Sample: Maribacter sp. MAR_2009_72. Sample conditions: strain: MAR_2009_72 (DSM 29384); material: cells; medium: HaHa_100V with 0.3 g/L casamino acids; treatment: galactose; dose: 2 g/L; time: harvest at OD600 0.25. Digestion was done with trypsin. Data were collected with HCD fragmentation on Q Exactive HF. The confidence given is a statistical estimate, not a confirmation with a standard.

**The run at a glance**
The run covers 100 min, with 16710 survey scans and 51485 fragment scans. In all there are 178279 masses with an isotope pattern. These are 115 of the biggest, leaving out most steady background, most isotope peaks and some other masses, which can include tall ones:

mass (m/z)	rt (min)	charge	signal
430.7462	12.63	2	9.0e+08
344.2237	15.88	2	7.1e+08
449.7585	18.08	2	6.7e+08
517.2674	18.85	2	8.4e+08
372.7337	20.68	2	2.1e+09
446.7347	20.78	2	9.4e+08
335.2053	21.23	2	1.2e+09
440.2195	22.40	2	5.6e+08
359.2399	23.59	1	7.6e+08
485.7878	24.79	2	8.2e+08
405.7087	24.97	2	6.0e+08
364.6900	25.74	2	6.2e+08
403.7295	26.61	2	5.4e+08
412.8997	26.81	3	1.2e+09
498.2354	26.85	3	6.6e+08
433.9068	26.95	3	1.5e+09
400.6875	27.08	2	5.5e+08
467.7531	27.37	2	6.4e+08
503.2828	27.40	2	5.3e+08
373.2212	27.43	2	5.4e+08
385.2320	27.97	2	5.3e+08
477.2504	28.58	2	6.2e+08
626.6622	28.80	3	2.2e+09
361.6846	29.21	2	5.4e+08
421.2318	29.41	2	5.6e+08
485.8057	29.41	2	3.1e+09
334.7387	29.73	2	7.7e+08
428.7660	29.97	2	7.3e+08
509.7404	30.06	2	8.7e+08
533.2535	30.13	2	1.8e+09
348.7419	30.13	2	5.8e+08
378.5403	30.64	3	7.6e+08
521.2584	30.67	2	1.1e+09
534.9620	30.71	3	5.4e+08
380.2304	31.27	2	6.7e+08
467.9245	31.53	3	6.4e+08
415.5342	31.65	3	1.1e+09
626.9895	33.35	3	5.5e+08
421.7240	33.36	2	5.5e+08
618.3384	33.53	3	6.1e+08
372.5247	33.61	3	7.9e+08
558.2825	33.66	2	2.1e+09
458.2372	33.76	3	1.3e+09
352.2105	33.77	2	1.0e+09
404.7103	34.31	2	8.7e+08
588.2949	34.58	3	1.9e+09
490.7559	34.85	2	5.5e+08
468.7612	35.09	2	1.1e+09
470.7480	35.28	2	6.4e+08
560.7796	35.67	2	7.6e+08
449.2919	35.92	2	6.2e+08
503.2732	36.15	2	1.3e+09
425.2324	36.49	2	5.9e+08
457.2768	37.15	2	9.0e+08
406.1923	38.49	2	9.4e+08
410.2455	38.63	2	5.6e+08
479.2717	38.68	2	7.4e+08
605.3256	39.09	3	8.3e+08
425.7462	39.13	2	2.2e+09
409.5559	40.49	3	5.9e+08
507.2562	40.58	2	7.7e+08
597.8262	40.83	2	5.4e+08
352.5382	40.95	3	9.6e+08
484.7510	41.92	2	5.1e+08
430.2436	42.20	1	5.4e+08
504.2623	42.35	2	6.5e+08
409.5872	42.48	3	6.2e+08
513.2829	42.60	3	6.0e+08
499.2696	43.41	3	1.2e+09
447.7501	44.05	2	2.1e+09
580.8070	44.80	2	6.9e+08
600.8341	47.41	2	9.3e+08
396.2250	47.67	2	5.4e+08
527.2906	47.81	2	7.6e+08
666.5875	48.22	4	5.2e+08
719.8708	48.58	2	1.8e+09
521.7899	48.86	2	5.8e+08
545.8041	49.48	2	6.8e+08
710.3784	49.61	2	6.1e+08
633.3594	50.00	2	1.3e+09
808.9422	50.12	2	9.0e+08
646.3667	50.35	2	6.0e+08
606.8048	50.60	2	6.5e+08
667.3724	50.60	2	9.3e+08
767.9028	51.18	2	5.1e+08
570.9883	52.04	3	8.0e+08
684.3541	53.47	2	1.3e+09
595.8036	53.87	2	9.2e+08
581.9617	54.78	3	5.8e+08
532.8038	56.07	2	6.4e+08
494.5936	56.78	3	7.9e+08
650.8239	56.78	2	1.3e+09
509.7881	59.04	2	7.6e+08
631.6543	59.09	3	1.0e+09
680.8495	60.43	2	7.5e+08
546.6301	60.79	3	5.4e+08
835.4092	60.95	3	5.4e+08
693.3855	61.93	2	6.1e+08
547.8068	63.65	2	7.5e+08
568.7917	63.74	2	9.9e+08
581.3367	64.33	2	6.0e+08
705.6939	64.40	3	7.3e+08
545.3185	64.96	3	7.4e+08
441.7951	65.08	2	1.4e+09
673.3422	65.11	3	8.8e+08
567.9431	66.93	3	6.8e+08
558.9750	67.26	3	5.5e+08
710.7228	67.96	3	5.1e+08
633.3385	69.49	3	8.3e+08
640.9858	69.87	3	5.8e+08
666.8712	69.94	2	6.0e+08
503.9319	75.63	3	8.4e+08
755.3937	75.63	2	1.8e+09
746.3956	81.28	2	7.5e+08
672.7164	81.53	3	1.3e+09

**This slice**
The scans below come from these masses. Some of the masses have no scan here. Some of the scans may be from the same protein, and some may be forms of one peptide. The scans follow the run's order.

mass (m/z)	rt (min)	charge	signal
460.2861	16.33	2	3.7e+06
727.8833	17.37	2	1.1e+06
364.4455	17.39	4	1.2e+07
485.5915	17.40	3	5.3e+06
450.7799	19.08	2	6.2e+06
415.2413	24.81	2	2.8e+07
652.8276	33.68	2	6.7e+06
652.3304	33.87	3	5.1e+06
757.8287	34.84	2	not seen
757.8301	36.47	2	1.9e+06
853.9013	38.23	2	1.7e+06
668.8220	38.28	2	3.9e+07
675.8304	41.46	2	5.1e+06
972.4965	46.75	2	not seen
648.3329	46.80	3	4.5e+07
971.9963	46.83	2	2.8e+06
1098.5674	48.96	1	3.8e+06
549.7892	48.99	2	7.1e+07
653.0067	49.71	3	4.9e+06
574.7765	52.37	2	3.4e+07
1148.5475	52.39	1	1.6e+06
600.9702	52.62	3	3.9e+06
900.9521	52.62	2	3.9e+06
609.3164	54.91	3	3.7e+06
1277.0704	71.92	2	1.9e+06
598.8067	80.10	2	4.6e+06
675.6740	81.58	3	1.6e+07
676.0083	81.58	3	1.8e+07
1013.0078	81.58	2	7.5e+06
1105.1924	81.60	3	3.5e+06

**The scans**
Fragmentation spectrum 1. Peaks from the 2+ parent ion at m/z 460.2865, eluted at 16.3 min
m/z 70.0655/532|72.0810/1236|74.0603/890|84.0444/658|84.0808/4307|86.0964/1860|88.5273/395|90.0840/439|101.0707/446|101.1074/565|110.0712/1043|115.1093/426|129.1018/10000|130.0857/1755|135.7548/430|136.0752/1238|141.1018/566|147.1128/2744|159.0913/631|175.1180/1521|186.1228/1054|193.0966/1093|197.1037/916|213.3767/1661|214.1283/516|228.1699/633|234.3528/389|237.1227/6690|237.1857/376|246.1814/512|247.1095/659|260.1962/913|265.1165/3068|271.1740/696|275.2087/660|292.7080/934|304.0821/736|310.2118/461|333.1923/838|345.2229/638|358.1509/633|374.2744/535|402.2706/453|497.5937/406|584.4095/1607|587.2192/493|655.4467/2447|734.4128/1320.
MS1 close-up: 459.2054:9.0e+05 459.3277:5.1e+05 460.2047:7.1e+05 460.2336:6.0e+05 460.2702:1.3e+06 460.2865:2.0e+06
Interpretation: TYAPIVKK
Match probability: 80%
From: Phosphoribosylformylglycinamidine cyclo-ligase (SAMN05192540_2169, A0A1H4P657, Maribacter dokdonensis), if the peptide is right
Marked peaks: 70.0655 is imm. P | 72.0810 is imm. V | 74.0603 is a1 | 84.0808 is imm. K-NH3 | 86.0964 is imm. L/I | 101.1074 is imm. K | 129.1018 is y1-H2O | 130.0857 is y1-NH3 | 136.0752 is imm. Y | 147.1128 is y1 | 228.1699 is int VK | 237.1227 is a2 | 247.1095 is b2-H2O | 265.1165 is b2 | 275.2087 is y2 | 292.7080 is y5++ | 310.2118 is int PIV | 374.2744 is y3 | 584.4095 is y5 | 655.4467 is y6

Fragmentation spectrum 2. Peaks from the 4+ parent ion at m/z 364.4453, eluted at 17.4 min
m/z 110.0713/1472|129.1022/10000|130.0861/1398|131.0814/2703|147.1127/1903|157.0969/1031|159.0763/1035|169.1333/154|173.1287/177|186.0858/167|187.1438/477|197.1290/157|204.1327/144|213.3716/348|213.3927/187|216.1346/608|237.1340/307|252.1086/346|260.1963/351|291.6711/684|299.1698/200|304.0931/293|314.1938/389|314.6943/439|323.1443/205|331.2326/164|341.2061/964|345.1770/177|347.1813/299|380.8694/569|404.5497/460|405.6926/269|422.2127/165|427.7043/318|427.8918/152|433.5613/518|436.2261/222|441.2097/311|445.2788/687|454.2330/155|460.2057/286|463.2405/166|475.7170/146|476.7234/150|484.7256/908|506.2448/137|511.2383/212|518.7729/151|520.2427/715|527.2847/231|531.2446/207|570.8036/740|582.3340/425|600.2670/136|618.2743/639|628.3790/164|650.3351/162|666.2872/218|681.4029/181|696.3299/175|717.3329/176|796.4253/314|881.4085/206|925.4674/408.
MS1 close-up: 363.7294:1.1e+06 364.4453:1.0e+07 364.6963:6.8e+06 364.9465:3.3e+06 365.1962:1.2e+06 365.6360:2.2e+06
Interpretation: GVSASKEDVHNAIK
Match probability: 99%
From: Phosphoribosylformylglycinamidine cyclo-ligase (SAMN05192540_2169, A0A1H4P657, Maribacter dokdonensis)
Marked peaks: 110.0713 is imm. H | 129.1022 is a2 | 130.0861 is y1-NH3 | 131.0814 is int SA-CO | 147.1127 is y1 | 157.0969 is b2 | 159.0763 is int SA | 186.0858 is int NA | 216.1346 is a3 | 237.1340 is int VH | 252.1086 is int HN | 260.1963 is y2 | 291.6711 is y5++ | 299.1698 is int NAI | 323.1443 is int HNA | 331.2326 is y3 | 341.2061 is y6++ | 345.1770 is int SKE | 380.8694 is y10+++ | 404.5497 is y11+++ | 422.2127 is int VHNA | 433.5613 is y12+++ | 436.2261 is int HNAI | 445.2788 is y4 | 454.2330 is y8-H2O++ | 460.2057 is int SKED | 463.2405 is y8++ | 518.7729 is y9-NH3++ | 527.2847 is y9++ | 570.8036 is y10++ | 582.3340 is y5 | 681.4029 is y6 | 796.4253 is y7 | 925.4674 is y8

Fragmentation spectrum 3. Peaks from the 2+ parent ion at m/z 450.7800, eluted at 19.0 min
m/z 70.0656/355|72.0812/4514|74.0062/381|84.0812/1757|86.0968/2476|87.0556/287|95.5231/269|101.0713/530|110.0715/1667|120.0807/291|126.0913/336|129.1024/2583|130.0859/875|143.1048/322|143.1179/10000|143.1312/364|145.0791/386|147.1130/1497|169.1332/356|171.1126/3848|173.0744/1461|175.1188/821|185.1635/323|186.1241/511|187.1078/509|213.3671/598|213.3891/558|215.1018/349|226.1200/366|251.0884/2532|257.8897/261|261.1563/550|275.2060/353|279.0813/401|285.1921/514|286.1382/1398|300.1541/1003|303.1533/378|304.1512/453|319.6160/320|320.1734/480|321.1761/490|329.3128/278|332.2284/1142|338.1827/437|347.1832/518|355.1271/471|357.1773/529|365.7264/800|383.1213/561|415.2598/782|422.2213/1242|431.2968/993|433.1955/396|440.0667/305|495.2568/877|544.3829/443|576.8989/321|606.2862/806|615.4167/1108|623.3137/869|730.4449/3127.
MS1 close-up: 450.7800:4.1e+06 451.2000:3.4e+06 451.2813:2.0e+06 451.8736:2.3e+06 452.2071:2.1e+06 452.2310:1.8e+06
Interpretation: AVDALVGKK
Match probability: 99%
Marked peaks: 72.0812 is imm. V | 84.0812 is imm. K-NH3 | 86.0968 is imm. L/I | 129.1024 is y1-H2O | 130.0859 is y1-NH3 | 143.1179 is a2 | 147.1130 is y1 | 171.1126 is b2 | 186.1241 is int GK | 187.1078 is int VD-CO | 215.1018 is int VD | 275.2060 is y2 | 285.1921 is int VGK | 286.1382 is b3 | 300.1541 is int DAL | 332.2284 is y3 | 357.1773 is b4 | 365.7264 is y7++ | 415.2598 is y8++ | 431.2968 is y4 | 544.3829 is y5 | 615.4167 is y6 | 730.4449 is y7

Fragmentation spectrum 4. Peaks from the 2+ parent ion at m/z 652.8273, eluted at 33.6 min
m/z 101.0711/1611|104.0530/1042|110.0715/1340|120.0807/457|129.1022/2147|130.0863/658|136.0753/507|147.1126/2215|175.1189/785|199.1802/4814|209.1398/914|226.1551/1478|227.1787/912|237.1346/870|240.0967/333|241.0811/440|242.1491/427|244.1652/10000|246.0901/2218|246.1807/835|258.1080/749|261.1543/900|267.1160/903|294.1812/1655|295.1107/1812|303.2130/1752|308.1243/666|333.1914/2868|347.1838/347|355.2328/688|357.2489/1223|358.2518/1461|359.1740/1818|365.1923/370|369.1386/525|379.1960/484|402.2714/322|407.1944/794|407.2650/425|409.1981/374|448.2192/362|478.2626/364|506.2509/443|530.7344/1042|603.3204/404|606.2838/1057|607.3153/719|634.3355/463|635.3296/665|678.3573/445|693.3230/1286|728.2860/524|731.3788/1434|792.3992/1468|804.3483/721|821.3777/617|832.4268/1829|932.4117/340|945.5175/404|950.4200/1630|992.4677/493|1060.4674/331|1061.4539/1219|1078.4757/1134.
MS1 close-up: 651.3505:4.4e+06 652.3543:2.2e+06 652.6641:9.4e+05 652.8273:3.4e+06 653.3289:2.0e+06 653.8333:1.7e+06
Interpretation: LIQEQSGTDWK
Match probability: 99%
From: Phosphoribosylformylglycinamidine cyclo-ligase (SAMN05192540_2169, A0A1H4P657, Maribacter dokdonensis)
Marked peaks: 101.0711 is imm. Q | 129.1022 is y1-H2O | 130.0863 is y1-NH3 | 147.1126 is y1 | 199.1802 is a2 | 227.1787 is b2 | 333.1914 is y2 | 355.2328 is b3 | 448.2192 is y3 | 530.7344 is y9-H2O++ | 606.2838 is y5 | 693.3230 is y6 | 804.3483 is y7-NH3 | 821.3777 is y7 | 932.4117 is y8-H2O | 950.4200 is y8 | 1060.4674 is y9-H2O | 1061.4539 is y9-NH3 | 1078.4757 is y9

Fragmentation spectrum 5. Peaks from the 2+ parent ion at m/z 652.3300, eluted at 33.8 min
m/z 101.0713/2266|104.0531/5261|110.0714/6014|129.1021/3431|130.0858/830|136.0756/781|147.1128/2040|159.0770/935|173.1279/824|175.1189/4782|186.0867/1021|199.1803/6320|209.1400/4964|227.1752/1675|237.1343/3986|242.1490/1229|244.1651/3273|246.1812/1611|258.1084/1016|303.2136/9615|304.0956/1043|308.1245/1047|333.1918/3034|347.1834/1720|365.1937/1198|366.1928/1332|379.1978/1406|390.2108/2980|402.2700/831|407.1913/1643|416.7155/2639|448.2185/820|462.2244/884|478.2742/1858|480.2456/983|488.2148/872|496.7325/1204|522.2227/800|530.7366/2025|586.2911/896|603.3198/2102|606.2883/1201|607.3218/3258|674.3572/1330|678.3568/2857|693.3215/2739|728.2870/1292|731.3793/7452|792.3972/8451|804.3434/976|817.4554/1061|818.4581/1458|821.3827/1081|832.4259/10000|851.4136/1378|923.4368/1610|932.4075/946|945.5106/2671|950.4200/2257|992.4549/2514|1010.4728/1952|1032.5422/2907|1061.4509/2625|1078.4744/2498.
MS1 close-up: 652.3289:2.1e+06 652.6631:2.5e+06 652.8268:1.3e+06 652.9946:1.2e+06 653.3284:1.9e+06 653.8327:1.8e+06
Interpretation: LIQQQSGTDWK
Match probability: 90%
From: a variant or close relative of Phosphoribosylformylglycinamidine cyclo-ligase (SAMN05192540_2169, A0A1H4P657, Maribacter dokdonensis)
Marked peaks: 101.0713 is imm. Q | 129.1021 is y1-H2O | 130.0858 is y1-NH3 | 147.1128 is y1 | 199.1803 is a2 | 227.1752 is b2 | 333.1918 is y2 | 448.2185 is y3 | 530.7366 is y9-NH3++ | 606.2883 is y5 | 693.3215 is y6 | 821.3827 is y7 | 932.4075 is y8-NH3

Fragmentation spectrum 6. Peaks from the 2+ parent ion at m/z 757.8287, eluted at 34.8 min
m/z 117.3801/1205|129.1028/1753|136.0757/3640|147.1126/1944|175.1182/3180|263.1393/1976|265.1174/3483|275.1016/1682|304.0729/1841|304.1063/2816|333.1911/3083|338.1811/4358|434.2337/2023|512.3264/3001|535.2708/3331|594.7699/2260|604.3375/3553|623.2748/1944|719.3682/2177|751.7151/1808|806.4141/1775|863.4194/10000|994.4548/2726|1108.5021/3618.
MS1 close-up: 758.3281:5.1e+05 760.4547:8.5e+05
Interpretation: EYNGGMGSN(+0.98)GLTSAR
Match probability: 99%
From: Phosphoribosylformylglycinamidine cyclo-ligase (SAMN05192540_2169, A0A1H4P657, Maribacter dokdonensis)
Marked peaks: 136.0757 is imm. Y | 175.1182 is y1 | 265.1174 is a2 | 275.1016 is b2-H2O | 333.1911 is y3 | 434.2337 is y4 | 604.3375 is y6 | 719.3682 is y7 | 863.4194 is y9 | 994.4548 is y10 | 1108.5021 is y12

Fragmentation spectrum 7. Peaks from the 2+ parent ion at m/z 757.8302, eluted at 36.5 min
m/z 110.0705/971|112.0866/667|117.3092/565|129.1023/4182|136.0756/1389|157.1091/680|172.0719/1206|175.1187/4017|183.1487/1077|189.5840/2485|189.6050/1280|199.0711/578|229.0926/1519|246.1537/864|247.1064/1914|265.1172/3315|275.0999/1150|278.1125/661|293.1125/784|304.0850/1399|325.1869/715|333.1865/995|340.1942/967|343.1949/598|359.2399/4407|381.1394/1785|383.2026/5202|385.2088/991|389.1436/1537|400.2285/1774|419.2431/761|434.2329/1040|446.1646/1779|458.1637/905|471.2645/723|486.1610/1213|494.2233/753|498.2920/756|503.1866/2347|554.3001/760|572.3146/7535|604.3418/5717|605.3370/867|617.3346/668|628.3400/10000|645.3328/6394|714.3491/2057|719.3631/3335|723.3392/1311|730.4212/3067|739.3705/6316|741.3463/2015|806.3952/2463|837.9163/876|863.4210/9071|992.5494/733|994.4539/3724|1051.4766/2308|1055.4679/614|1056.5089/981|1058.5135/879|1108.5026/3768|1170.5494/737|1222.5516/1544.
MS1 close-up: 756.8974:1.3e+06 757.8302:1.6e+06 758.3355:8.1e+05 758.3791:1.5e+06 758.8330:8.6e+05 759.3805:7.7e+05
Same precursor as scan 6, but 2 min later. Recurring here: that scan's y1, y3, y4, y6, y7, y9, y10 and y12.
Interpretation: EYNGGMGSN(+0.98)GLTSAR
Match probability: 99%
From: Phosphoribosylformylglycinamidine cyclo-ligase (SAMN05192540_2169, A0A1H4P657, Maribacter dokdonensis)
Marked peaks: 112.0866 is imm. R-NH3 | 136.0756 is imm. Y | 157.1091 is y1-H2O | 175.1187 is y1 | 229.0926 is int NGG | 246.1537 is y2 | 265.1172 is a2 | 275.0999 is b2-H2O | 293.1125 is b2 | 333.1865 is y3 | 389.1436 is b3-H2O | 434.2329 is y4 | 446.1646 is b4-H2O | 503.1866 is b5-H2O | 604.3418 is y6 | 719.3631 is y7 | 806.3952 is y8 | 863.4210 is y9 | 994.4539 is y10 | 1051.4766 is y11 | 1108.5026 is y12 | 1222.5516 is y13

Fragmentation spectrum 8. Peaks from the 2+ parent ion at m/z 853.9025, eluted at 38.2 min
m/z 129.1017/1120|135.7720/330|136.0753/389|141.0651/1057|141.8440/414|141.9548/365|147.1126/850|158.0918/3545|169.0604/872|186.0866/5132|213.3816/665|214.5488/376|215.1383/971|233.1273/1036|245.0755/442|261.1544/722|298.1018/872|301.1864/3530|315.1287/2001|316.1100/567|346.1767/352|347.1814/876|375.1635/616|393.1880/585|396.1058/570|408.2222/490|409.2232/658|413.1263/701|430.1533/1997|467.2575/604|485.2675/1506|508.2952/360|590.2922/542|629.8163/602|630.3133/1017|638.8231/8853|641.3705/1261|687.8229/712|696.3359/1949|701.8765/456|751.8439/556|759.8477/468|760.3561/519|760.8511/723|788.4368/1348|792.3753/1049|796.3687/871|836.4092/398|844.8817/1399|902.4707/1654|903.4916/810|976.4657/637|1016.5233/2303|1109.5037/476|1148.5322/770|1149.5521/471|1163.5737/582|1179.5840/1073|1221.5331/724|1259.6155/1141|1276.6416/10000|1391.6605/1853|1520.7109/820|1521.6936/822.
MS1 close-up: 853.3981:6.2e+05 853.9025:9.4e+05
Interpretation: NAEDPVVYQTEEPSK via the M+1 peak
Match probability: 85%
Marked peaks: 129.1017 is y1-H2O | 136.0753 is imm. Y | 147.1126 is y1 | 158.0918 is a2 | 169.0604 is b2-NH3 | 186.0866 is b2 | 245.0755 is int ED | 298.1018 is b3-NH3 | 315.1287 is b3 | 316.1100 is int AED | 413.1263 is b4-NH3 | 430.1533 is b4 | 590.2922 is y10++ | 629.8163 is y11-H2O++ | 630.3133 is y11-NH3++ | 638.8231 is y11++ | 687.8229 is y12-NH3++ | 696.3359 is y12++ | 751.8439 is y13-H2O++ | 760.8511 is y13++ | 796.3687 is y14++ | 844.8817 is precursor-NH3++ | 1179.5840 is y10 | 1259.6155 is y11-NH3 | 1276.6416 is y11 | 1391.6605 is y12 | 1520.7109 is y13

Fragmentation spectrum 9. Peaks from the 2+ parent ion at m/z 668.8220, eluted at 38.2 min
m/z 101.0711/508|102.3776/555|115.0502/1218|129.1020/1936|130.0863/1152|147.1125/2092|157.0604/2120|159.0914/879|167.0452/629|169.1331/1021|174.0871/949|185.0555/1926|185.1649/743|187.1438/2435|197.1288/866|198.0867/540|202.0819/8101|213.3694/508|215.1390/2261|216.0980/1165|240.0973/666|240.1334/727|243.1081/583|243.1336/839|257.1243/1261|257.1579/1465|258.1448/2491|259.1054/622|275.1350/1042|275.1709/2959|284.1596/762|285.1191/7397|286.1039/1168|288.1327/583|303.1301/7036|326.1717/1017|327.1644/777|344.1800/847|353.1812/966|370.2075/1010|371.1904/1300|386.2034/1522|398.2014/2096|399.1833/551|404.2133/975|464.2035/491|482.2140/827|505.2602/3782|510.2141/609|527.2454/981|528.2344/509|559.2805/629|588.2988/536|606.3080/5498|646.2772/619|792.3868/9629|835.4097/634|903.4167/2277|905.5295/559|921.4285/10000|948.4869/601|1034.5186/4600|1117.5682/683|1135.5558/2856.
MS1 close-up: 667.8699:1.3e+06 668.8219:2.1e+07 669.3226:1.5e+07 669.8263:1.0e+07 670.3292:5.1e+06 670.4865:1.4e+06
Interpretation: SNTLEWTTEQK
Match probability: 99%
Marked peaks: 101.0711 is imm. Q | 129.1020 is y1-H2O | 130.0863 is y1-NH3 | 147.1125 is y1 | 159.0914 is imm. W | 174.0871 is a2 | 185.0555 is b2-NH3 | 187.1438 is int TL-CO | 197.1288 is int TL-H2O | 198.0867 is int NT-H2O | 202.0819 is b2 | 215.1390 is int TL | 216.0980 is int NT | 243.1336 is int LE | 257.1579 is y2-H2O | 258.1448 is y2-NH3 | 275.1350 is a3 | 275.1709 is y2 | 285.1191 is b3-H2O | 286.1039 is b3-NH3 | 288.1327 is int WT | 303.1301 is b3 | 326.1717 is int TLE-H2O | 344.1800 is int TLE | 386.2034 is y3-H2O | 398.2014 is b4-H2O | 399.1833 is b4-NH3 | 404.2133 is y3 | 505.2602 is y4 | 527.2454 is b5-H2O | 528.2344 is b5-NH3 | 559.2805 is y9-H2O++ | 588.2988 is y5-H2O | 606.3080 is y5 | 792.3868 is y6 | 903.4167 is y7-H2O | 921.4285 is y7 | 1034.5186 is y8 | 1135.5558 is y9

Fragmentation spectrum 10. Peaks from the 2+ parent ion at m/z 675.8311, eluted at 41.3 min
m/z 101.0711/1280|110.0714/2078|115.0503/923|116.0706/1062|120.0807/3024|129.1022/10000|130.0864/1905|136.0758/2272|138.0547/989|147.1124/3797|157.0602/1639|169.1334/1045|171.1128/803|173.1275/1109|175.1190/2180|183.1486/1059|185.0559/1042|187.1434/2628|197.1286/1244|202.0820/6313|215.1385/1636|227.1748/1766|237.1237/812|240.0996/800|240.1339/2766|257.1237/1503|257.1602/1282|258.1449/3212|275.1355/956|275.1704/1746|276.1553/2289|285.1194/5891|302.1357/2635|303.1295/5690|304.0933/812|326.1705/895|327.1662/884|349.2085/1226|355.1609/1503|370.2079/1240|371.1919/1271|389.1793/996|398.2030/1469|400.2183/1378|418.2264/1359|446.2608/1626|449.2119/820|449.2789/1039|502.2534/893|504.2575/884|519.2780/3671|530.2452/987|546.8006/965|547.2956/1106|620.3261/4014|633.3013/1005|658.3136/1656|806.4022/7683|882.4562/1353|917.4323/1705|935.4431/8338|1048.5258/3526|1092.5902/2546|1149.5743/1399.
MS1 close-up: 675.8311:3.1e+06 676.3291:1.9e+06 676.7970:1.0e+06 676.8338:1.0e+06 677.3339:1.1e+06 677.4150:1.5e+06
Relative to scan 9, the neutral mass is about 14.02 Da heavier. Recurring here: scan 9's b2, b3, y1 and y2. Shifted by that mass: that scan's y3 to 418.2264, y4 to 519.2780, y5 to 620.3261, y6 to 806.4022, y7 to 935.4431.
Interpretation: SNTLEWTTE(+14.02)QK
Match probability: 90%
Marked peaks: 101.0711 is imm. Q | 129.1022 is y1-H2O | 130.0864 is y1-NH3 | 147.1124 is y1 | 185.0559 is b2-NH3 | 187.1434 is int TL-CO | 197.1286 is int TL-H2O | 202.0820 is b2 | 215.1385 is int TL | 257.1602 is y2-H2O | 258.1449 is y2-NH3 | 275.1355 is a3 | 275.1704 is y2 | 285.1194 is b3-H2O | 303.1295 is b3 | 389.1793 is int WTT | 398.2030 is b4-H2O | 400.2183 is y3-H2O | 418.2264 is y3 | 502.2534 is y4-NH3 | 519.2780 is y4 | 620.3261 is y5 | 806.4022 is y6 | 917.4323 is y7-H2O | 935.4431 is y7 | 1048.5258 is y8 | 1149.5743 is y9

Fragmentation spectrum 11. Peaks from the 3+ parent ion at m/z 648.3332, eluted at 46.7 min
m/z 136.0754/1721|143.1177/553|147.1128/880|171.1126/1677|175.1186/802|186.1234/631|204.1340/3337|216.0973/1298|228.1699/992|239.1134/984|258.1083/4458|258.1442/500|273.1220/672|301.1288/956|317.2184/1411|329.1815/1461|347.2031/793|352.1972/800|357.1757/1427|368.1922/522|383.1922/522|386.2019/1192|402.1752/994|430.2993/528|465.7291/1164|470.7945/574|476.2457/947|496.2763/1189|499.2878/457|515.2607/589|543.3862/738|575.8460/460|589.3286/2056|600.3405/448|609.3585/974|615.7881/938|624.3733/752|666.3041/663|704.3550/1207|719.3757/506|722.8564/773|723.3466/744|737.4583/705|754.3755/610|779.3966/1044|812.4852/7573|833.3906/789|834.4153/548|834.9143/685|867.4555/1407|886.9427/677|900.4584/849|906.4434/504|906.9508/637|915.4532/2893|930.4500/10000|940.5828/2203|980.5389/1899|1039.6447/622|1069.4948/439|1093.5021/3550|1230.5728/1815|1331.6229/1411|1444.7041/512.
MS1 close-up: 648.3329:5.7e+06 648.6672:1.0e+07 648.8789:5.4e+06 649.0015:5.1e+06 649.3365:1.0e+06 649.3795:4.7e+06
Interpretation: IGSQILTHYPEDIETAR
Match probability: 99%
Marked peaks: 136.0754 is imm. Y | 143.1177 is a2 | 171.1126 is b2 | 175.1186 is y1 | 216.0973 is int SQ | 239.1134 is int TH | 258.1442 is b3 | 301.1288 is int HY | 329.1815 is int SQI | 347.2031 is y3 | 352.1972 is int LTH | 368.1922 is b4-H2O | 386.2019 is b4 | 402.1752 is int THY | 465.7291 is y8++ | 476.2457 is y4 | 499.2878 is b5 | 515.2607 is int LTHY | 589.3286 is y5 | 615.7881 is y10++ | 704.3550 is y6 | 722.8564 is y12++ | 779.3966 is y13++ | 833.3906 is y7 | 834.4153 is y14-H2O++ | 834.9143 is y14-NH3++ | 886.9427 is y15++ | 906.4434 is y16-H2O++ | 906.9508 is y16-H2O++ isotope | 915.4532 is y16++ | 930.4500 is y8 | 1230.5728 is y10 | 1331.6229 is y11 | 1444.7041 is y12

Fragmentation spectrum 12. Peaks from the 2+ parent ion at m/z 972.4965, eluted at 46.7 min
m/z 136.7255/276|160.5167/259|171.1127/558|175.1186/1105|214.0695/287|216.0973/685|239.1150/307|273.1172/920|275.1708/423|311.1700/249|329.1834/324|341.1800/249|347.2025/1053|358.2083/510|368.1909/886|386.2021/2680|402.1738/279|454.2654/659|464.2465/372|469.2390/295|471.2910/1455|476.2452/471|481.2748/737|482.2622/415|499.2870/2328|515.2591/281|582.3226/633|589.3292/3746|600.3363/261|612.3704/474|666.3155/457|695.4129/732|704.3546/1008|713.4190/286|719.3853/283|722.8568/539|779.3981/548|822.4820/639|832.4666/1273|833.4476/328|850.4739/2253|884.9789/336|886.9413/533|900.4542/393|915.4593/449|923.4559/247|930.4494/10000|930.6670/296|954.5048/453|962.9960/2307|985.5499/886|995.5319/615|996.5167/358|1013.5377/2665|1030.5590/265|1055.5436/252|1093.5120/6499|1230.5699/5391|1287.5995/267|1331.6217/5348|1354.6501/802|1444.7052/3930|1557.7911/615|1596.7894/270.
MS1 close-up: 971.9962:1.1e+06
Interpretation: IGSQILTHYPEDIETAR via the M+1 peak
Match probability: 99%
Marked peaks: 171.1127 is b2 | 175.1186 is y1 | 216.0973 is int SQ | 239.1150 is int TH | 273.1172 is int GSQ | 311.1700 is int SQI-H2O | 329.1834 is int SQI | 347.2025 is y3 | 358.2083 is a4 | 368.1909 is b4-H2O | 386.2021 is b4 | 402.1738 is int THY | 471.2910 is a5 | 476.2452 is y4 | 481.2748 is b5-H2O | 482.2622 is b5-NH3 | 499.2870 is b5 | 515.2591 is int LTHY | 589.3292 is y5 | 612.3704 is b6 | 666.3155 is y11++ | 695.4129 is b7-H2O | 704.3546 is y6 | 713.4190 is b7 | 722.8568 is y12++ | 779.3981 is y13++ | 822.4820 is a8 | 832.4666 is b8-H2O | 833.4476 is b8-NH3 | 850.4739 is b8 | 886.9413 is y15++ | 915.4593 is y16++ | 930.4494 is y8 | 962.9960 is precursor-H2O++ | 985.5499 is a9 | 995.5319 is b9-H2O | 996.5167 is b9-NH3 | 1013.5377 is b9 | 1093.5120 is y9 | 1230.5699 is y10 | 1331.6217 is y11 | 1354.6501 is b12 | 1444.7052 is y12 | 1557.7911 is y13 | 1596.7894 is b14

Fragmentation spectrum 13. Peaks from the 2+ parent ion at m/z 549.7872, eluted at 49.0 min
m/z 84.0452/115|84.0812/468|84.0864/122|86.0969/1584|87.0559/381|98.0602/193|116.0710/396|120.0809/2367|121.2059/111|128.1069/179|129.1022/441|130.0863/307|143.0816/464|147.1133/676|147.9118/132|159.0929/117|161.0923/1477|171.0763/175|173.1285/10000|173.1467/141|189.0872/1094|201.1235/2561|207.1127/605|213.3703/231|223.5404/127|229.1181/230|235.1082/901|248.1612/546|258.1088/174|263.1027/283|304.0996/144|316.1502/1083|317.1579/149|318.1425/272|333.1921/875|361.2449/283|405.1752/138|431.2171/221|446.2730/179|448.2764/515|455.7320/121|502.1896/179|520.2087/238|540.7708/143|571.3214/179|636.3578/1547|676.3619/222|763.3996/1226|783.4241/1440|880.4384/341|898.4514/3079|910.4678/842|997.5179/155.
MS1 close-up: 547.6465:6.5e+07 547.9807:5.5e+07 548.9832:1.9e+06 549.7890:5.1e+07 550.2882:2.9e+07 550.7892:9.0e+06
Interpretation: SLDFSTSLTK
Match probability: 99%
Marked peaks: 84.0812 is imm. K-NH3 | 86.0969 is imm. L/I | 120.0809 is imm. F | 129.1022 is y1-H2O | 130.0863 is y1-NH3 | 147.1133 is y1 | 161.0923 is int ST-CO | 171.0763 is int ST-H2O | 173.1285 is a2 | 189.0872 is int ST | 201.1235 is b2 | 207.1127 is int FS-CO | 229.1181 is int LD | 235.1082 is int FS | 248.1612 is y2 | 263.1027 is int DF | 316.1502 is b3 | 361.2449 is y3 | 448.2764 is y4 | 636.3578 is y6 | 783.4241 is y7 | 880.4384 is y8-H2O | 898.4514 is y8

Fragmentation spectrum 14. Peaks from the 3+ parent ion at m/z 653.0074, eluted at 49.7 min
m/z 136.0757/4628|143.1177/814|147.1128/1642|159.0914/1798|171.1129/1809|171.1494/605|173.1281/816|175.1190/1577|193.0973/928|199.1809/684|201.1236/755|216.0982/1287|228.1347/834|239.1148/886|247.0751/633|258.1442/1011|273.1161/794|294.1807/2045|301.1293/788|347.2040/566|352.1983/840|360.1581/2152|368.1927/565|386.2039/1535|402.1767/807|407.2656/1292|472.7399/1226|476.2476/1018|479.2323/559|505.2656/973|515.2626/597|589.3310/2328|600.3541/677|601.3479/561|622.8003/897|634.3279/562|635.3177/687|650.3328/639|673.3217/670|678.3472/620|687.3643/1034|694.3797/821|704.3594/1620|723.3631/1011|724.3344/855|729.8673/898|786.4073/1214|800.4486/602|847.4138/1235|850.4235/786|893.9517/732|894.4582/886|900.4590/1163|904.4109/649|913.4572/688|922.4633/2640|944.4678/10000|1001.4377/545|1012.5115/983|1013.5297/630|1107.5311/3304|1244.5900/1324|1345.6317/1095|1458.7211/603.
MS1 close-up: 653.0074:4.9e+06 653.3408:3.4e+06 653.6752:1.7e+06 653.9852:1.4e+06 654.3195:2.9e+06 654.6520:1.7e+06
Against scan 11, the neutral mass is about 14.02 Da heavier. Shared peaks include scan 11's b2, b3, b4, y1, y3, y4, y5 and y6. Moved by the same mass, divided by the ion's charge: scan 11's y7 to 847.4138, y8 to 944.4678, y8++ to 472.7399, y10 to 1244.5900, y10++ to 622.8003.
Interpretation: IGSQILTHYPE(+14.02)DIETAR
Match probability: 90%
Marked peaks: 136.0757 is imm. Y | 143.1177 is a2 | 171.1129 is b2 | 175.1190 is y1 | 216.0982 is int SQ | 239.1148 is int TH | 258.1442 is b3 | 301.1293 is int HY | 347.2040 is y3 | 352.1983 is int LTH | 368.1927 is b4-H2O | 386.2039 is b4 | 402.1767 is int THY | 472.7399 is y8++ | 476.2476 is y4 | 515.2626 is int LTHY | 589.3310 is y5 | 622.8003 is y10++ | 673.3217 is y11++ | 704.3594 is y6 | 729.8673 is y12++ | 786.4073 is y13++ | 847.4138 is y7 | 893.9517 is y15++ | 894.4582 is y15++ isotope | 913.4572 is y16-H2O++ | 922.4633 is y16++ | 944.4678 is y8 | 1107.5311 is y9 | 1244.5900 is y10 | 1345.6317 is y11 | 1458.7211 is y12

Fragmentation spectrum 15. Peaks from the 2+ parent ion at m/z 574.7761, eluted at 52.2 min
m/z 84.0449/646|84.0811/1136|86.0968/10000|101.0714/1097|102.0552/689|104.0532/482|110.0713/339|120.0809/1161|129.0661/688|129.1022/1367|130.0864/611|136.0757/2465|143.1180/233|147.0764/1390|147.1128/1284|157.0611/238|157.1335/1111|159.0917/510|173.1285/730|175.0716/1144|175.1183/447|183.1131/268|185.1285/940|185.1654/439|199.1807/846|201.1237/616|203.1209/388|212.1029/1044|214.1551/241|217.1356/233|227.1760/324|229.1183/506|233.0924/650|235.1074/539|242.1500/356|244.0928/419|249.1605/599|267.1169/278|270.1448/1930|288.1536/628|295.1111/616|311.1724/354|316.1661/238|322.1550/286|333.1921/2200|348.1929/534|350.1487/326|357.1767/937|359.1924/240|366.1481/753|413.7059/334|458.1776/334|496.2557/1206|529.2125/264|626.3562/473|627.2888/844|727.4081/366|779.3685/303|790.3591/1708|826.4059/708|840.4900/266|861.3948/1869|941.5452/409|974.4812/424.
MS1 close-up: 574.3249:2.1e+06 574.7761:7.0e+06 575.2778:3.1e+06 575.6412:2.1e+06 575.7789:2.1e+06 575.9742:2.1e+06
Interpretation: SSLAYMYWK
Match probability: 99%
From: Phosphoribosylformylglycinamidine cyclo-ligase (SAMN05192540_2169, A0A1H4P657, Maribacter dokdonensis)
Marked peaks: 84.0811 is imm. K-NH3 | 86.0968 is imm. L/I | 104.0532 is imm. M | 129.1022 is y1-H2O | 130.0864 is y1-NH3 | 136.0757 is imm. Y | 147.0764 is a2 | 147.1128 is y1 | 157.0611 is b2-H2O | 157.1335 is int LA-CO | 159.0917 is imm. W | 173.1285 is int SL-CO | 175.0716 is b2 | 183.1131 is int SL-H2O | 185.1285 is int LA | 201.1237 is int SL | 235.1074 is int AY | 267.1169 is int YM-CO | 270.1448 is b3-H2O | 288.1536 is b3 | 295.1111 is int YM | 316.1661 is y2-NH3 | 322.1550 is int YW-CO | 333.1921 is y2 | 348.1929 is int LAY | 350.1487 is int YW | 359.1924 is b4 | 366.1481 is int AYM | 458.1776 is int YMY | 496.2557 is y3 | 529.2125 is int AYMY | 790.3591 is y5 | 861.3948 is y6 | 974.4812 is y7

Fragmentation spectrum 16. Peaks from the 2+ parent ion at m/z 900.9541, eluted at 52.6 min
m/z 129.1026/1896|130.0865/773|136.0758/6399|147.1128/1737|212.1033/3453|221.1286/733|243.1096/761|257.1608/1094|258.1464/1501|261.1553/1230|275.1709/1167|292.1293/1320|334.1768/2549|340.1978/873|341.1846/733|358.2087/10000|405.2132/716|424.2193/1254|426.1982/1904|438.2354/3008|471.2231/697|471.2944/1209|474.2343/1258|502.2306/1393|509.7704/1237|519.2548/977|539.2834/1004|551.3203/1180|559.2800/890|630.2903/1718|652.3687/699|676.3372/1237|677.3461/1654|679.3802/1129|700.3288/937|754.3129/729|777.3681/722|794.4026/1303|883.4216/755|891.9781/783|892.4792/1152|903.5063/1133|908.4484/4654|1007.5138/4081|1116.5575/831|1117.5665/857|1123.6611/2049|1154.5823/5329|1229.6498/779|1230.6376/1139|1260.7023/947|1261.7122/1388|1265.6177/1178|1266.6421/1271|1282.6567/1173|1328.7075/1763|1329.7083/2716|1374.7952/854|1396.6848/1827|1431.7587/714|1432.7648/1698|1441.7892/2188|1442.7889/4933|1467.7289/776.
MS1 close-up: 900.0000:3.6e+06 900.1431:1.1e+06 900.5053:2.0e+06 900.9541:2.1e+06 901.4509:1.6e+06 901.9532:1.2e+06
Interpretation: LGYANQFVNDQLYQK
Match probability: 99%
Marked peaks: 129.1026 is y1-H2O | 130.0865 is y1-NH3 | 136.0758 is imm. Y | 147.1128 is y1 | 243.1096 is int NQ | 257.1608 is y2-H2O | 258.1464 is y2-NH3 | 275.1709 is y2 | 292.1293 is int YQ | 334.1768 is b3 | 405.2132 is b4 | 438.2354 is y3 | 471.2231 is int NDQL | 502.2306 is b5-NH3 | 519.2548 is b5 | 551.3203 is y4 | 630.2903 is b6-NH3 | 679.3802 is y5 | 777.3681 is b7-NH3 | 794.4026 is y6 | 908.4484 is y7 | 1007.5138 is b9 | 1154.5823 is y9 | 1265.6177 is y10-NH3 | 1282.6567 is y10 | 1396.6848 is y11 | 1467.7289 is y12
Further peaks fit a co-eluting peptide: NPDVIHPDQVLVIPNK, charge 2, m/z 899.50; its peaks: 212.1033 is b2 | 261.1553 is y2 | 358.2087 is y3 | 426.1982 is b4 | 471.2944 is y4 | 539.2834 is b5 | 676.3372 is b6

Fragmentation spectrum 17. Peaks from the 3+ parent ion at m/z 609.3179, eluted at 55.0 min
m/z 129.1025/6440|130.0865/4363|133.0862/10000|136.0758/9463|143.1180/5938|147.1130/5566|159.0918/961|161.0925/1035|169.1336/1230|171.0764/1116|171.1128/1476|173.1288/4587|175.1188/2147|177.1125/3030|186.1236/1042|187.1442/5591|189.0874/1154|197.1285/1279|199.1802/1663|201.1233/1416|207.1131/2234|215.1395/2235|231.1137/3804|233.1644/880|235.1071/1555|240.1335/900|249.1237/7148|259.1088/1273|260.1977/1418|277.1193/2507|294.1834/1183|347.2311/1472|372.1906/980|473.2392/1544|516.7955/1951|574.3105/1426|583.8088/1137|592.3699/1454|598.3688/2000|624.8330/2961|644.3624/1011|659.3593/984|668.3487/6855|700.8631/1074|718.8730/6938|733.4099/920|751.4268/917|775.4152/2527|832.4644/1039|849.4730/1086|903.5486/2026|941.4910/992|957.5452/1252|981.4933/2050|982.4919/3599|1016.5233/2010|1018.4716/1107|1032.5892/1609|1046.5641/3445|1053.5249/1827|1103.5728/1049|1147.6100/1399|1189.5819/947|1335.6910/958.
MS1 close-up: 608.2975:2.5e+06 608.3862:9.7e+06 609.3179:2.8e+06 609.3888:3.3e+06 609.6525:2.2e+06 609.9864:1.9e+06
Interpretation: EFLTSTDEGFRPVSLK
Match probability: 99%
Marked peaks: 129.1025 is y1-H2O | 130.0865 is y1-NH3 | 147.1130 is y1 | 215.1395 is y4-NH3++ | 249.1237 is a2 | 259.1088 is b2-H2O | 260.1977 is y2 | 277.1193 is b2 | 347.2311 is y3 | 372.1906 is b3-H2O | 473.2392 is b4-H2O | 516.7955 is y9++ | 574.3105 is y10++ | 624.8330 is y11++ | 668.3487 is y12++ | 718.8730 is y13++ | 775.4152 is y14++ | 903.5486 is y8 | 1032.5892 is y9 | 1147.6100 is y10 | 1335.6910 is y12

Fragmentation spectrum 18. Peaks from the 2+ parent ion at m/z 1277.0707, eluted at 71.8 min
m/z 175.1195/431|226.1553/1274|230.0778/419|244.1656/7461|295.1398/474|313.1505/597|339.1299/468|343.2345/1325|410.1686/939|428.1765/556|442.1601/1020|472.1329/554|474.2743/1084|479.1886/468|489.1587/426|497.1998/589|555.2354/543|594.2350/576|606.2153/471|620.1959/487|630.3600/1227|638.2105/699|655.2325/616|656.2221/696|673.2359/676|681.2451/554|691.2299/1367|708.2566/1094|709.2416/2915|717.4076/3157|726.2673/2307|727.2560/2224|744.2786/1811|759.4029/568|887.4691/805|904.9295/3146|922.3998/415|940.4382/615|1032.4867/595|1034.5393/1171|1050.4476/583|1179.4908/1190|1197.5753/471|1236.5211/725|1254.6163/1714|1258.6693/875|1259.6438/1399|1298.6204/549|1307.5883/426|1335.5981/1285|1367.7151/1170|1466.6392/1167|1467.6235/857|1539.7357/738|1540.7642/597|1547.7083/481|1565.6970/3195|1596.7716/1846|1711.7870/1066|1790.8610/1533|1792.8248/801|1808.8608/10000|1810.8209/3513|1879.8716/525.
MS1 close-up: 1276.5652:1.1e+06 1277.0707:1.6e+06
Interpretation: DNSDGPSAPNGGDLGYFQEGTMVPK
Match probability: 90%
From: Periplasmic chaperone PpiD (CJ263_10745, A0A223V5G3, Maribacter cobaltidurans)
Marked peaks: 226.1553 is y2-H2O | 230.0778 is b2 | 244.1656 is y2 | 313.1505 is int GPSA | 343.2345 is y3 | 472.1329 is b5-NH3 | 474.2743 is y4 | 489.1587 is b5 | 655.2325 is b7-H2O | 656.2221 is b7-NH3 | 673.2359 is b7 | 726.2673 is b8-H2O | 727.2560 is b8-NH3 | 744.2786 is b8 | 1792.8248 is y17-NH3

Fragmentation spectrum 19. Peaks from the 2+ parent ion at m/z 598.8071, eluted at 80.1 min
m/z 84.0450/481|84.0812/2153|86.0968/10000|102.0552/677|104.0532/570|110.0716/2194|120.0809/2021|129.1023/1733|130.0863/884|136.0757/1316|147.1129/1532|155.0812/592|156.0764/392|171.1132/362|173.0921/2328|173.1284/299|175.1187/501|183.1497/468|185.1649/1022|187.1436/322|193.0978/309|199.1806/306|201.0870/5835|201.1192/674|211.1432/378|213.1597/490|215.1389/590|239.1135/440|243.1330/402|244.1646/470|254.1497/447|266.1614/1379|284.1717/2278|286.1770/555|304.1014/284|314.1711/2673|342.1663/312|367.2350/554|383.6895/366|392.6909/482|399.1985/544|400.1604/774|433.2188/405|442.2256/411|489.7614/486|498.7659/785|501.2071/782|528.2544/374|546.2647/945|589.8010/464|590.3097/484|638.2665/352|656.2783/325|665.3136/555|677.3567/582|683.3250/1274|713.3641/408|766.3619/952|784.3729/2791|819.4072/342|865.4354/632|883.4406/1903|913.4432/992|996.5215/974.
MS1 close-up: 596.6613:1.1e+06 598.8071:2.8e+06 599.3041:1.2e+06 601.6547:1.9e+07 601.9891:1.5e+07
Interpretation: AEIVTHFDHK
Match probability: 99%
Marked peaks: 84.0450 is imm. E-H2O | 84.0812 is imm. K-NH3 | 86.0968 is imm. L/I | 102.0552 is imm. E | 110.0716 is imm. H | 120.0809 is imm. F | 129.1023 is y1-H2O | 130.0863 is y1-NH3 | 147.1129 is y1 | 173.0921 is a2 | 185.1649 is int IV-CO | 201.0870 is b2 | 213.1597 is int IV | 215.1389 is int EI-CO | 239.1135 is int TH | 243.1330 is int EI | 266.1614 is y2-H2O | 284.1717 is y2 | 286.1770 is a3 | 314.1711 is b3 | 342.1663 is y5++ | 383.6895 is y6-H2O++ | 392.6909 is y6++ | 399.1985 is y3 | 400.1604 is int HFD | 433.2188 is y7-H2O++ | 442.2256 is y7++ | 489.7614 is y8-H2O++ | 498.7659 is y8++ | 501.2071 is int THFD | 528.2544 is y4-H2O | 546.2647 is y4 | 589.8010 is precursor-H2O++ | 665.3136 is y5-H2O | 683.3250 is y5 | 766.3619 is y6-H2O | 784.3729 is y6 | 865.4354 is y7-H2O | 883.4406 is y7 | 913.4432 is b8 | 996.5215 is y8

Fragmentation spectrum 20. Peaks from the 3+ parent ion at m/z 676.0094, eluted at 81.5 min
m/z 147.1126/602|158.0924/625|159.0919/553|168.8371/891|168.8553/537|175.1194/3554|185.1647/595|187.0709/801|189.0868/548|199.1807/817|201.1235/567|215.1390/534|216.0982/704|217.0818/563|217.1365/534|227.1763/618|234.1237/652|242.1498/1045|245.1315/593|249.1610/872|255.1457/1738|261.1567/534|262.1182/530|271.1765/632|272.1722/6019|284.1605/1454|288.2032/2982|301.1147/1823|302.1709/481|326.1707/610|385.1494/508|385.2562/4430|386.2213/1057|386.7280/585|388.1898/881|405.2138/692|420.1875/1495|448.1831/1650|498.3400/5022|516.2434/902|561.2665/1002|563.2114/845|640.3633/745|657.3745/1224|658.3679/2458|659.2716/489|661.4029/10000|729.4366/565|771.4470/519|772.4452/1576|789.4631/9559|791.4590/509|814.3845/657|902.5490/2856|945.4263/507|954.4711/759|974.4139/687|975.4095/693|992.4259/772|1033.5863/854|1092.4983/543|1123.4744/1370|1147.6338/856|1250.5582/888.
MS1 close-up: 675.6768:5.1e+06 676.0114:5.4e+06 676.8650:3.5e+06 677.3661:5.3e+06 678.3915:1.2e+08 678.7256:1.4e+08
Interpretation: ADNFLDTTNMLQYIIPR via the M+1 peak
Match probability: 99%
Marked peaks: 158.0924 is y1-NH3 | 175.1194 is y1 | 187.0709 is b2 | 189.0868 is int DT-CO | 199.1807 is int II-CO | 216.0982 is int TN | 217.0818 is int DT | 217.1365 is int ML-CO | 227.1763 is int II | 234.1237 is int NF-CO | 242.1498 is int LQ | 245.1315 is int ML | 255.1457 is y2-NH3 | 262.1182 is int NF | 272.1722 is y2 | 301.1147 is b3 | 385.2562 is y3 | 405.2138 is int LQY | 420.1875 is a4 | 448.1831 is b4 | 498.3400 is y4 | 561.2665 is b5 | 659.2716 is b6-NH3 | 661.4029 is y5 | 789.4631 is y6 | 902.5490 is y7 | 974.4139 is b9-H2O | 975.4095 is b9-NH3 | 992.4259 is b9 | 1033.5863 is y8 | 1123.4744 is b10 | 1147.6338 is y9

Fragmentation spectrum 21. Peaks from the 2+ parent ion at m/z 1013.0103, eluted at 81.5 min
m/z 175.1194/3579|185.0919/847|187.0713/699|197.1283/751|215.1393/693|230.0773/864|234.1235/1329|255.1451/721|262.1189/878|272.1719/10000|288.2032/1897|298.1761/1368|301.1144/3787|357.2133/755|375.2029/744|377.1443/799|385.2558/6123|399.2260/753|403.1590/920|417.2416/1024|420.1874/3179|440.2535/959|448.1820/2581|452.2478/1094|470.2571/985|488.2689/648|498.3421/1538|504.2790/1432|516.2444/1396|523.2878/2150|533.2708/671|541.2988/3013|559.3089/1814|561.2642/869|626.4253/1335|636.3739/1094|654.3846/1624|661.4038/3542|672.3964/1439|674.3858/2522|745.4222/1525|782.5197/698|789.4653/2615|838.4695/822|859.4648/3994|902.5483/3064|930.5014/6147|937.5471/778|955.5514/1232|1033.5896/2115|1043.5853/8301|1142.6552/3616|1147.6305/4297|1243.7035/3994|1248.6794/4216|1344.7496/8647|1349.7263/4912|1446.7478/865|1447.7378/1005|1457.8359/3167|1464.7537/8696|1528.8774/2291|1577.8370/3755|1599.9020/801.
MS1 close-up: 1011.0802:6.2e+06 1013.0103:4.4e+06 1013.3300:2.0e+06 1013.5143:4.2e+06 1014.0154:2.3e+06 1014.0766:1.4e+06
Interpretation: ADNFLDTTNMLQYIIPR
Match probability: 99%
Marked peaks: 175.1194 is y1 | 187.0713 is b2 | 230.0773 is int DN | 234.1235 is int NF-CO | 255.1451 is y2-NH3 | 262.1189 is int NF | 272.1719 is y2 | 301.1144 is b3 | 375.2029 is int NFL | 377.1443 is int DNF | 385.2558 is y3 | 420.1874 is a4 | 448.1820 is b4 | 498.3421 is y4 | 533.2708 is a5 | 561.2642 is b5 | 661.4038 is y5 | 789.4653 is y6 | 902.5483 is y7 | 1033.5896 is y8 | 1147.6305 is y9 | 1248.6794 is y10 | 1349.7263 is y11 | 1446.7478 is y12-H2O | 1447.7378 is y12-NH3 | 1464.7537 is y12 | 1577.8370 is y13

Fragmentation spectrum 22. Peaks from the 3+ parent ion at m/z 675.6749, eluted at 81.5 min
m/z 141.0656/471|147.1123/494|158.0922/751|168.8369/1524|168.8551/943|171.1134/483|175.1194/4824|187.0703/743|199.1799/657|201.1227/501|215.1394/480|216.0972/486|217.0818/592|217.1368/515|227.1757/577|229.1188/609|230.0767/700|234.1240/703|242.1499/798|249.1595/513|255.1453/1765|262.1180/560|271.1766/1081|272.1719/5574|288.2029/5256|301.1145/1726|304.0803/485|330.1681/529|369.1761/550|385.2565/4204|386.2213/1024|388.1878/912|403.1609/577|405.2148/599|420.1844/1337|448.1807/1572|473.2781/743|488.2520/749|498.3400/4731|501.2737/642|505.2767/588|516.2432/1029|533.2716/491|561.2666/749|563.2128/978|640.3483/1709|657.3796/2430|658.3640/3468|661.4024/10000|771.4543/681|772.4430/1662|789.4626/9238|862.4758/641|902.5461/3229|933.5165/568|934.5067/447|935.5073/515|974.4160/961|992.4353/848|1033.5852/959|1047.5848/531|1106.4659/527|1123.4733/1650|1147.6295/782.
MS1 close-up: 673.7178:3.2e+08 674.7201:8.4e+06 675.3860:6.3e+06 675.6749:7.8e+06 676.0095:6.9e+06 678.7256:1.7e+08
The same neutral mass as scan 21, in a different charge state and at about the same time. The peaks in common include scan 21's y2, y3, y4, y5, y6, y7, y8 and y9.
Interpretation: ADNFLDTTNMLQYIIPR
Match probability: 99%
Marked peaks: 158.0922 is y1-NH3 | 175.1194 is y1 | 187.0703 is b2 | 199.1799 is int II-CO | 201.1227 is int LD-CO | 216.0972 is int TN | 217.0818 is int DT | 227.1757 is int II | 229.1188 is int LD | 230.0767 is int DN | 234.1240 is int NF-CO | 242.1499 is int LQ | 255.1453 is y2-NH3 | 262.1180 is int NF | 272.1719 is y2 | 301.1145 is b3 | 330.1681 is int LDT | 385.2565 is y3 | 405.2148 is int LQY | 420.1844 is a4 | 448.1807 is b4 | 498.3400 is y4 | 533.2716 is a5 | 561.2666 is b5 | 661.4024 is y5 | 772.4430 is y6-NH3 | 789.4626 is y6 | 902.5461 is y7 | 974.4160 is b9-H2O | 992.4353 is b9 | 1033.5852 is y8 | 1123.4733 is b10 | 1147.6295 is y9

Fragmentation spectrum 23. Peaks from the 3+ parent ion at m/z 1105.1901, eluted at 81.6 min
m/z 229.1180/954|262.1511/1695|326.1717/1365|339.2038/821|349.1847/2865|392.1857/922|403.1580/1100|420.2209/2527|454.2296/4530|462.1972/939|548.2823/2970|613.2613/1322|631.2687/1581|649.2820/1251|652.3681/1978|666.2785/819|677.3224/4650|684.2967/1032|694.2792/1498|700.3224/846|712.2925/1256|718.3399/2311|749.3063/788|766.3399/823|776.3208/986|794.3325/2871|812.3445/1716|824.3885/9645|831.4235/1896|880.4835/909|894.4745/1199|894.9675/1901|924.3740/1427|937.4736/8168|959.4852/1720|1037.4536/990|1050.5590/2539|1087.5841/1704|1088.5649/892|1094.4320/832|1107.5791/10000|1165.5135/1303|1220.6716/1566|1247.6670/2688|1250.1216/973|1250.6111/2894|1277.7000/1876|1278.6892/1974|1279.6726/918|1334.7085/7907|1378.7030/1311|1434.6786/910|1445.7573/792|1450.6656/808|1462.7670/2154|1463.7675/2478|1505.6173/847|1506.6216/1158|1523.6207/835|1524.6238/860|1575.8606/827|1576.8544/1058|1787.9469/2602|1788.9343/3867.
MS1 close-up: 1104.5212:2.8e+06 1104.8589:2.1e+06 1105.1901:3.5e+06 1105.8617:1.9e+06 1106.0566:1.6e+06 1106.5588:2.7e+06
Interpretation: EVFDGTYPGYGSSYPDLQGGLGLLFEQASSR via the M+3 peak
Match probability: 95%
Other possibilities: EVFDGTYPGYGSSYPDLQ(+0.98)GGLGLLFEQASSR via the M+2 peak 5%
Marked peaks (first sequence): 229.1180 is b2 | 262.1511 is y2 | 326.1717 is int PDL | 349.1847 is y3 | 420.2209 is y4 | 454.2296 is int PDLQ | 462.1972 is int PGYGS | 548.2823 is y5 | 631.2687 is b6-H2O | 649.2820 is b6 | 677.3224 is y6 | 794.3325 is b7-H2O | 812.3445 is b7 | 824.3885 is y7 | 894.4745 is y17++ | 937.4736 is y8 | 1050.5590 is y9 | 1107.5791 is y10 | 1220.6716 is y11 | 1250.1216 is y24++ | 1277.7000 is y12 | 1334.7085 is y13 | 1445.7573 is y14-NH3 | 1462.7670 is y14 | 1463.7675 is y14 isotope | 1505.6173 is b14-H2O | 1506.6216 is b14-H2O isotope | 1523.6207 is b14 | 1524.6238 is b14 isotope | 1575.8606 is y15 | 1576.8544 is y15 isotope | 1787.9469 is y17

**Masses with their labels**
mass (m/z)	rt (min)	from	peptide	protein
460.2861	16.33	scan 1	TYAPIVKK (uncertain)	Phosphoribosylformylglycinamidine cyclo-ligase (A0A1H4P657), if the peptide is right
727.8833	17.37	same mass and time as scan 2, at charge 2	GVSASKEDVHNAIK	Phosphoribosylformylglycinamidine cyclo-ligase (A0A1H4P657)
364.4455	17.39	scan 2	GVSASKEDVHNAIK	Phosphoribosylformylglycinamidine cyclo-ligase (A0A1H4P657)
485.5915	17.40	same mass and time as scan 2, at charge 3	GVSASKEDVHNAIK	Phosphoribosylformylglycinamidine cyclo-ligase (A0A1H4P657)
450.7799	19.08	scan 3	AVDALVGKK	-
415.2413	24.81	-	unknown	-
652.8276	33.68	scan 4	LIQEQSGTDWK	Phosphoribosylformylglycinamidine cyclo-ligase (A0A1H4P657)
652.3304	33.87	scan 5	LIQQQSGTDWK	a variant or close relative of Phosphoribosylformylglycinamidine cyclo-ligase (A0A1H4P657)
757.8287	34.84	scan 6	EYNGGMGSN(+0.98)GLTSAR	Phosphoribosylformylglycinamidine cyclo-ligase (A0A1H4P657)
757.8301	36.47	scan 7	EYNGGMGSN(+0.98)GLTSAR	Phosphoribosylformylglycinamidine cyclo-ligase (A0A1H4P657)
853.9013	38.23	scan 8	NAEDPVVYQTEEPSK via the M+1 peak	-
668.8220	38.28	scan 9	SNTLEWTTEQK	-
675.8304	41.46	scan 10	SNTLEWTTE(+14.02)QK	-
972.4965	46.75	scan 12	IGSQILTHYPEDIETAR via the M+1 peak	-
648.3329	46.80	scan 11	IGSQILTHYPEDIETAR	-
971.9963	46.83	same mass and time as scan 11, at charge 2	IGSQILTHYPEDIETAR	-
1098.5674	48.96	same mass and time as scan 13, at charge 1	SLDFSTSLTK	-
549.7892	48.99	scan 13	SLDFSTSLTK	-
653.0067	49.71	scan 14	IGSQILTHYPE(+14.02)DIETAR	-
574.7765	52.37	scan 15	SSLAYMYWK	Phosphoribosylformylglycinamidine cyclo-ligase (A0A1H4P657)
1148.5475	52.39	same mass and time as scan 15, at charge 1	SSLAYMYWK	Phosphoribosylformylglycinamidine cyclo-ligase (A0A1H4P657)
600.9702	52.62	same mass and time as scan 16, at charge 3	LGYANQFVNDQLYQK	-
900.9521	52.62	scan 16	LGYANQFVNDQLYQK	-
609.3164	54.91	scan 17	EFLTSTDEGFRPVSLK	-
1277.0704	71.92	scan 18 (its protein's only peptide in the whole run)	DNSDGPSAPNGGDLGYFQEGTMVPK	Periplasmic chaperone PpiD (A0A223V5G3) (rests on one peptide)
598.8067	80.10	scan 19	AEIVTHFDHK	-
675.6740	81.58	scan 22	ADNFLDTTNMLQYIIPR	-
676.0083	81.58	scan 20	ADNFLDTTNMLQYIIPR via the M+1 peak	-
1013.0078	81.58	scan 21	ADNFLDTTNMLQYIIPR	-
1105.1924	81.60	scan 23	EVFDGTYPGYGSSYPDLQGGLGLLFEQASSR via the M+3 peak	-

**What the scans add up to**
- Scans 2, 4, 5, 6, 7 and 15: 5 peptides of Phosphoribosylformylglycinamidine cyclo-ligase (SAMN05192540_2169, A0A1H4P657, Maribacter dokdonensis) or of its close relatives. Scan 1 may belong here too.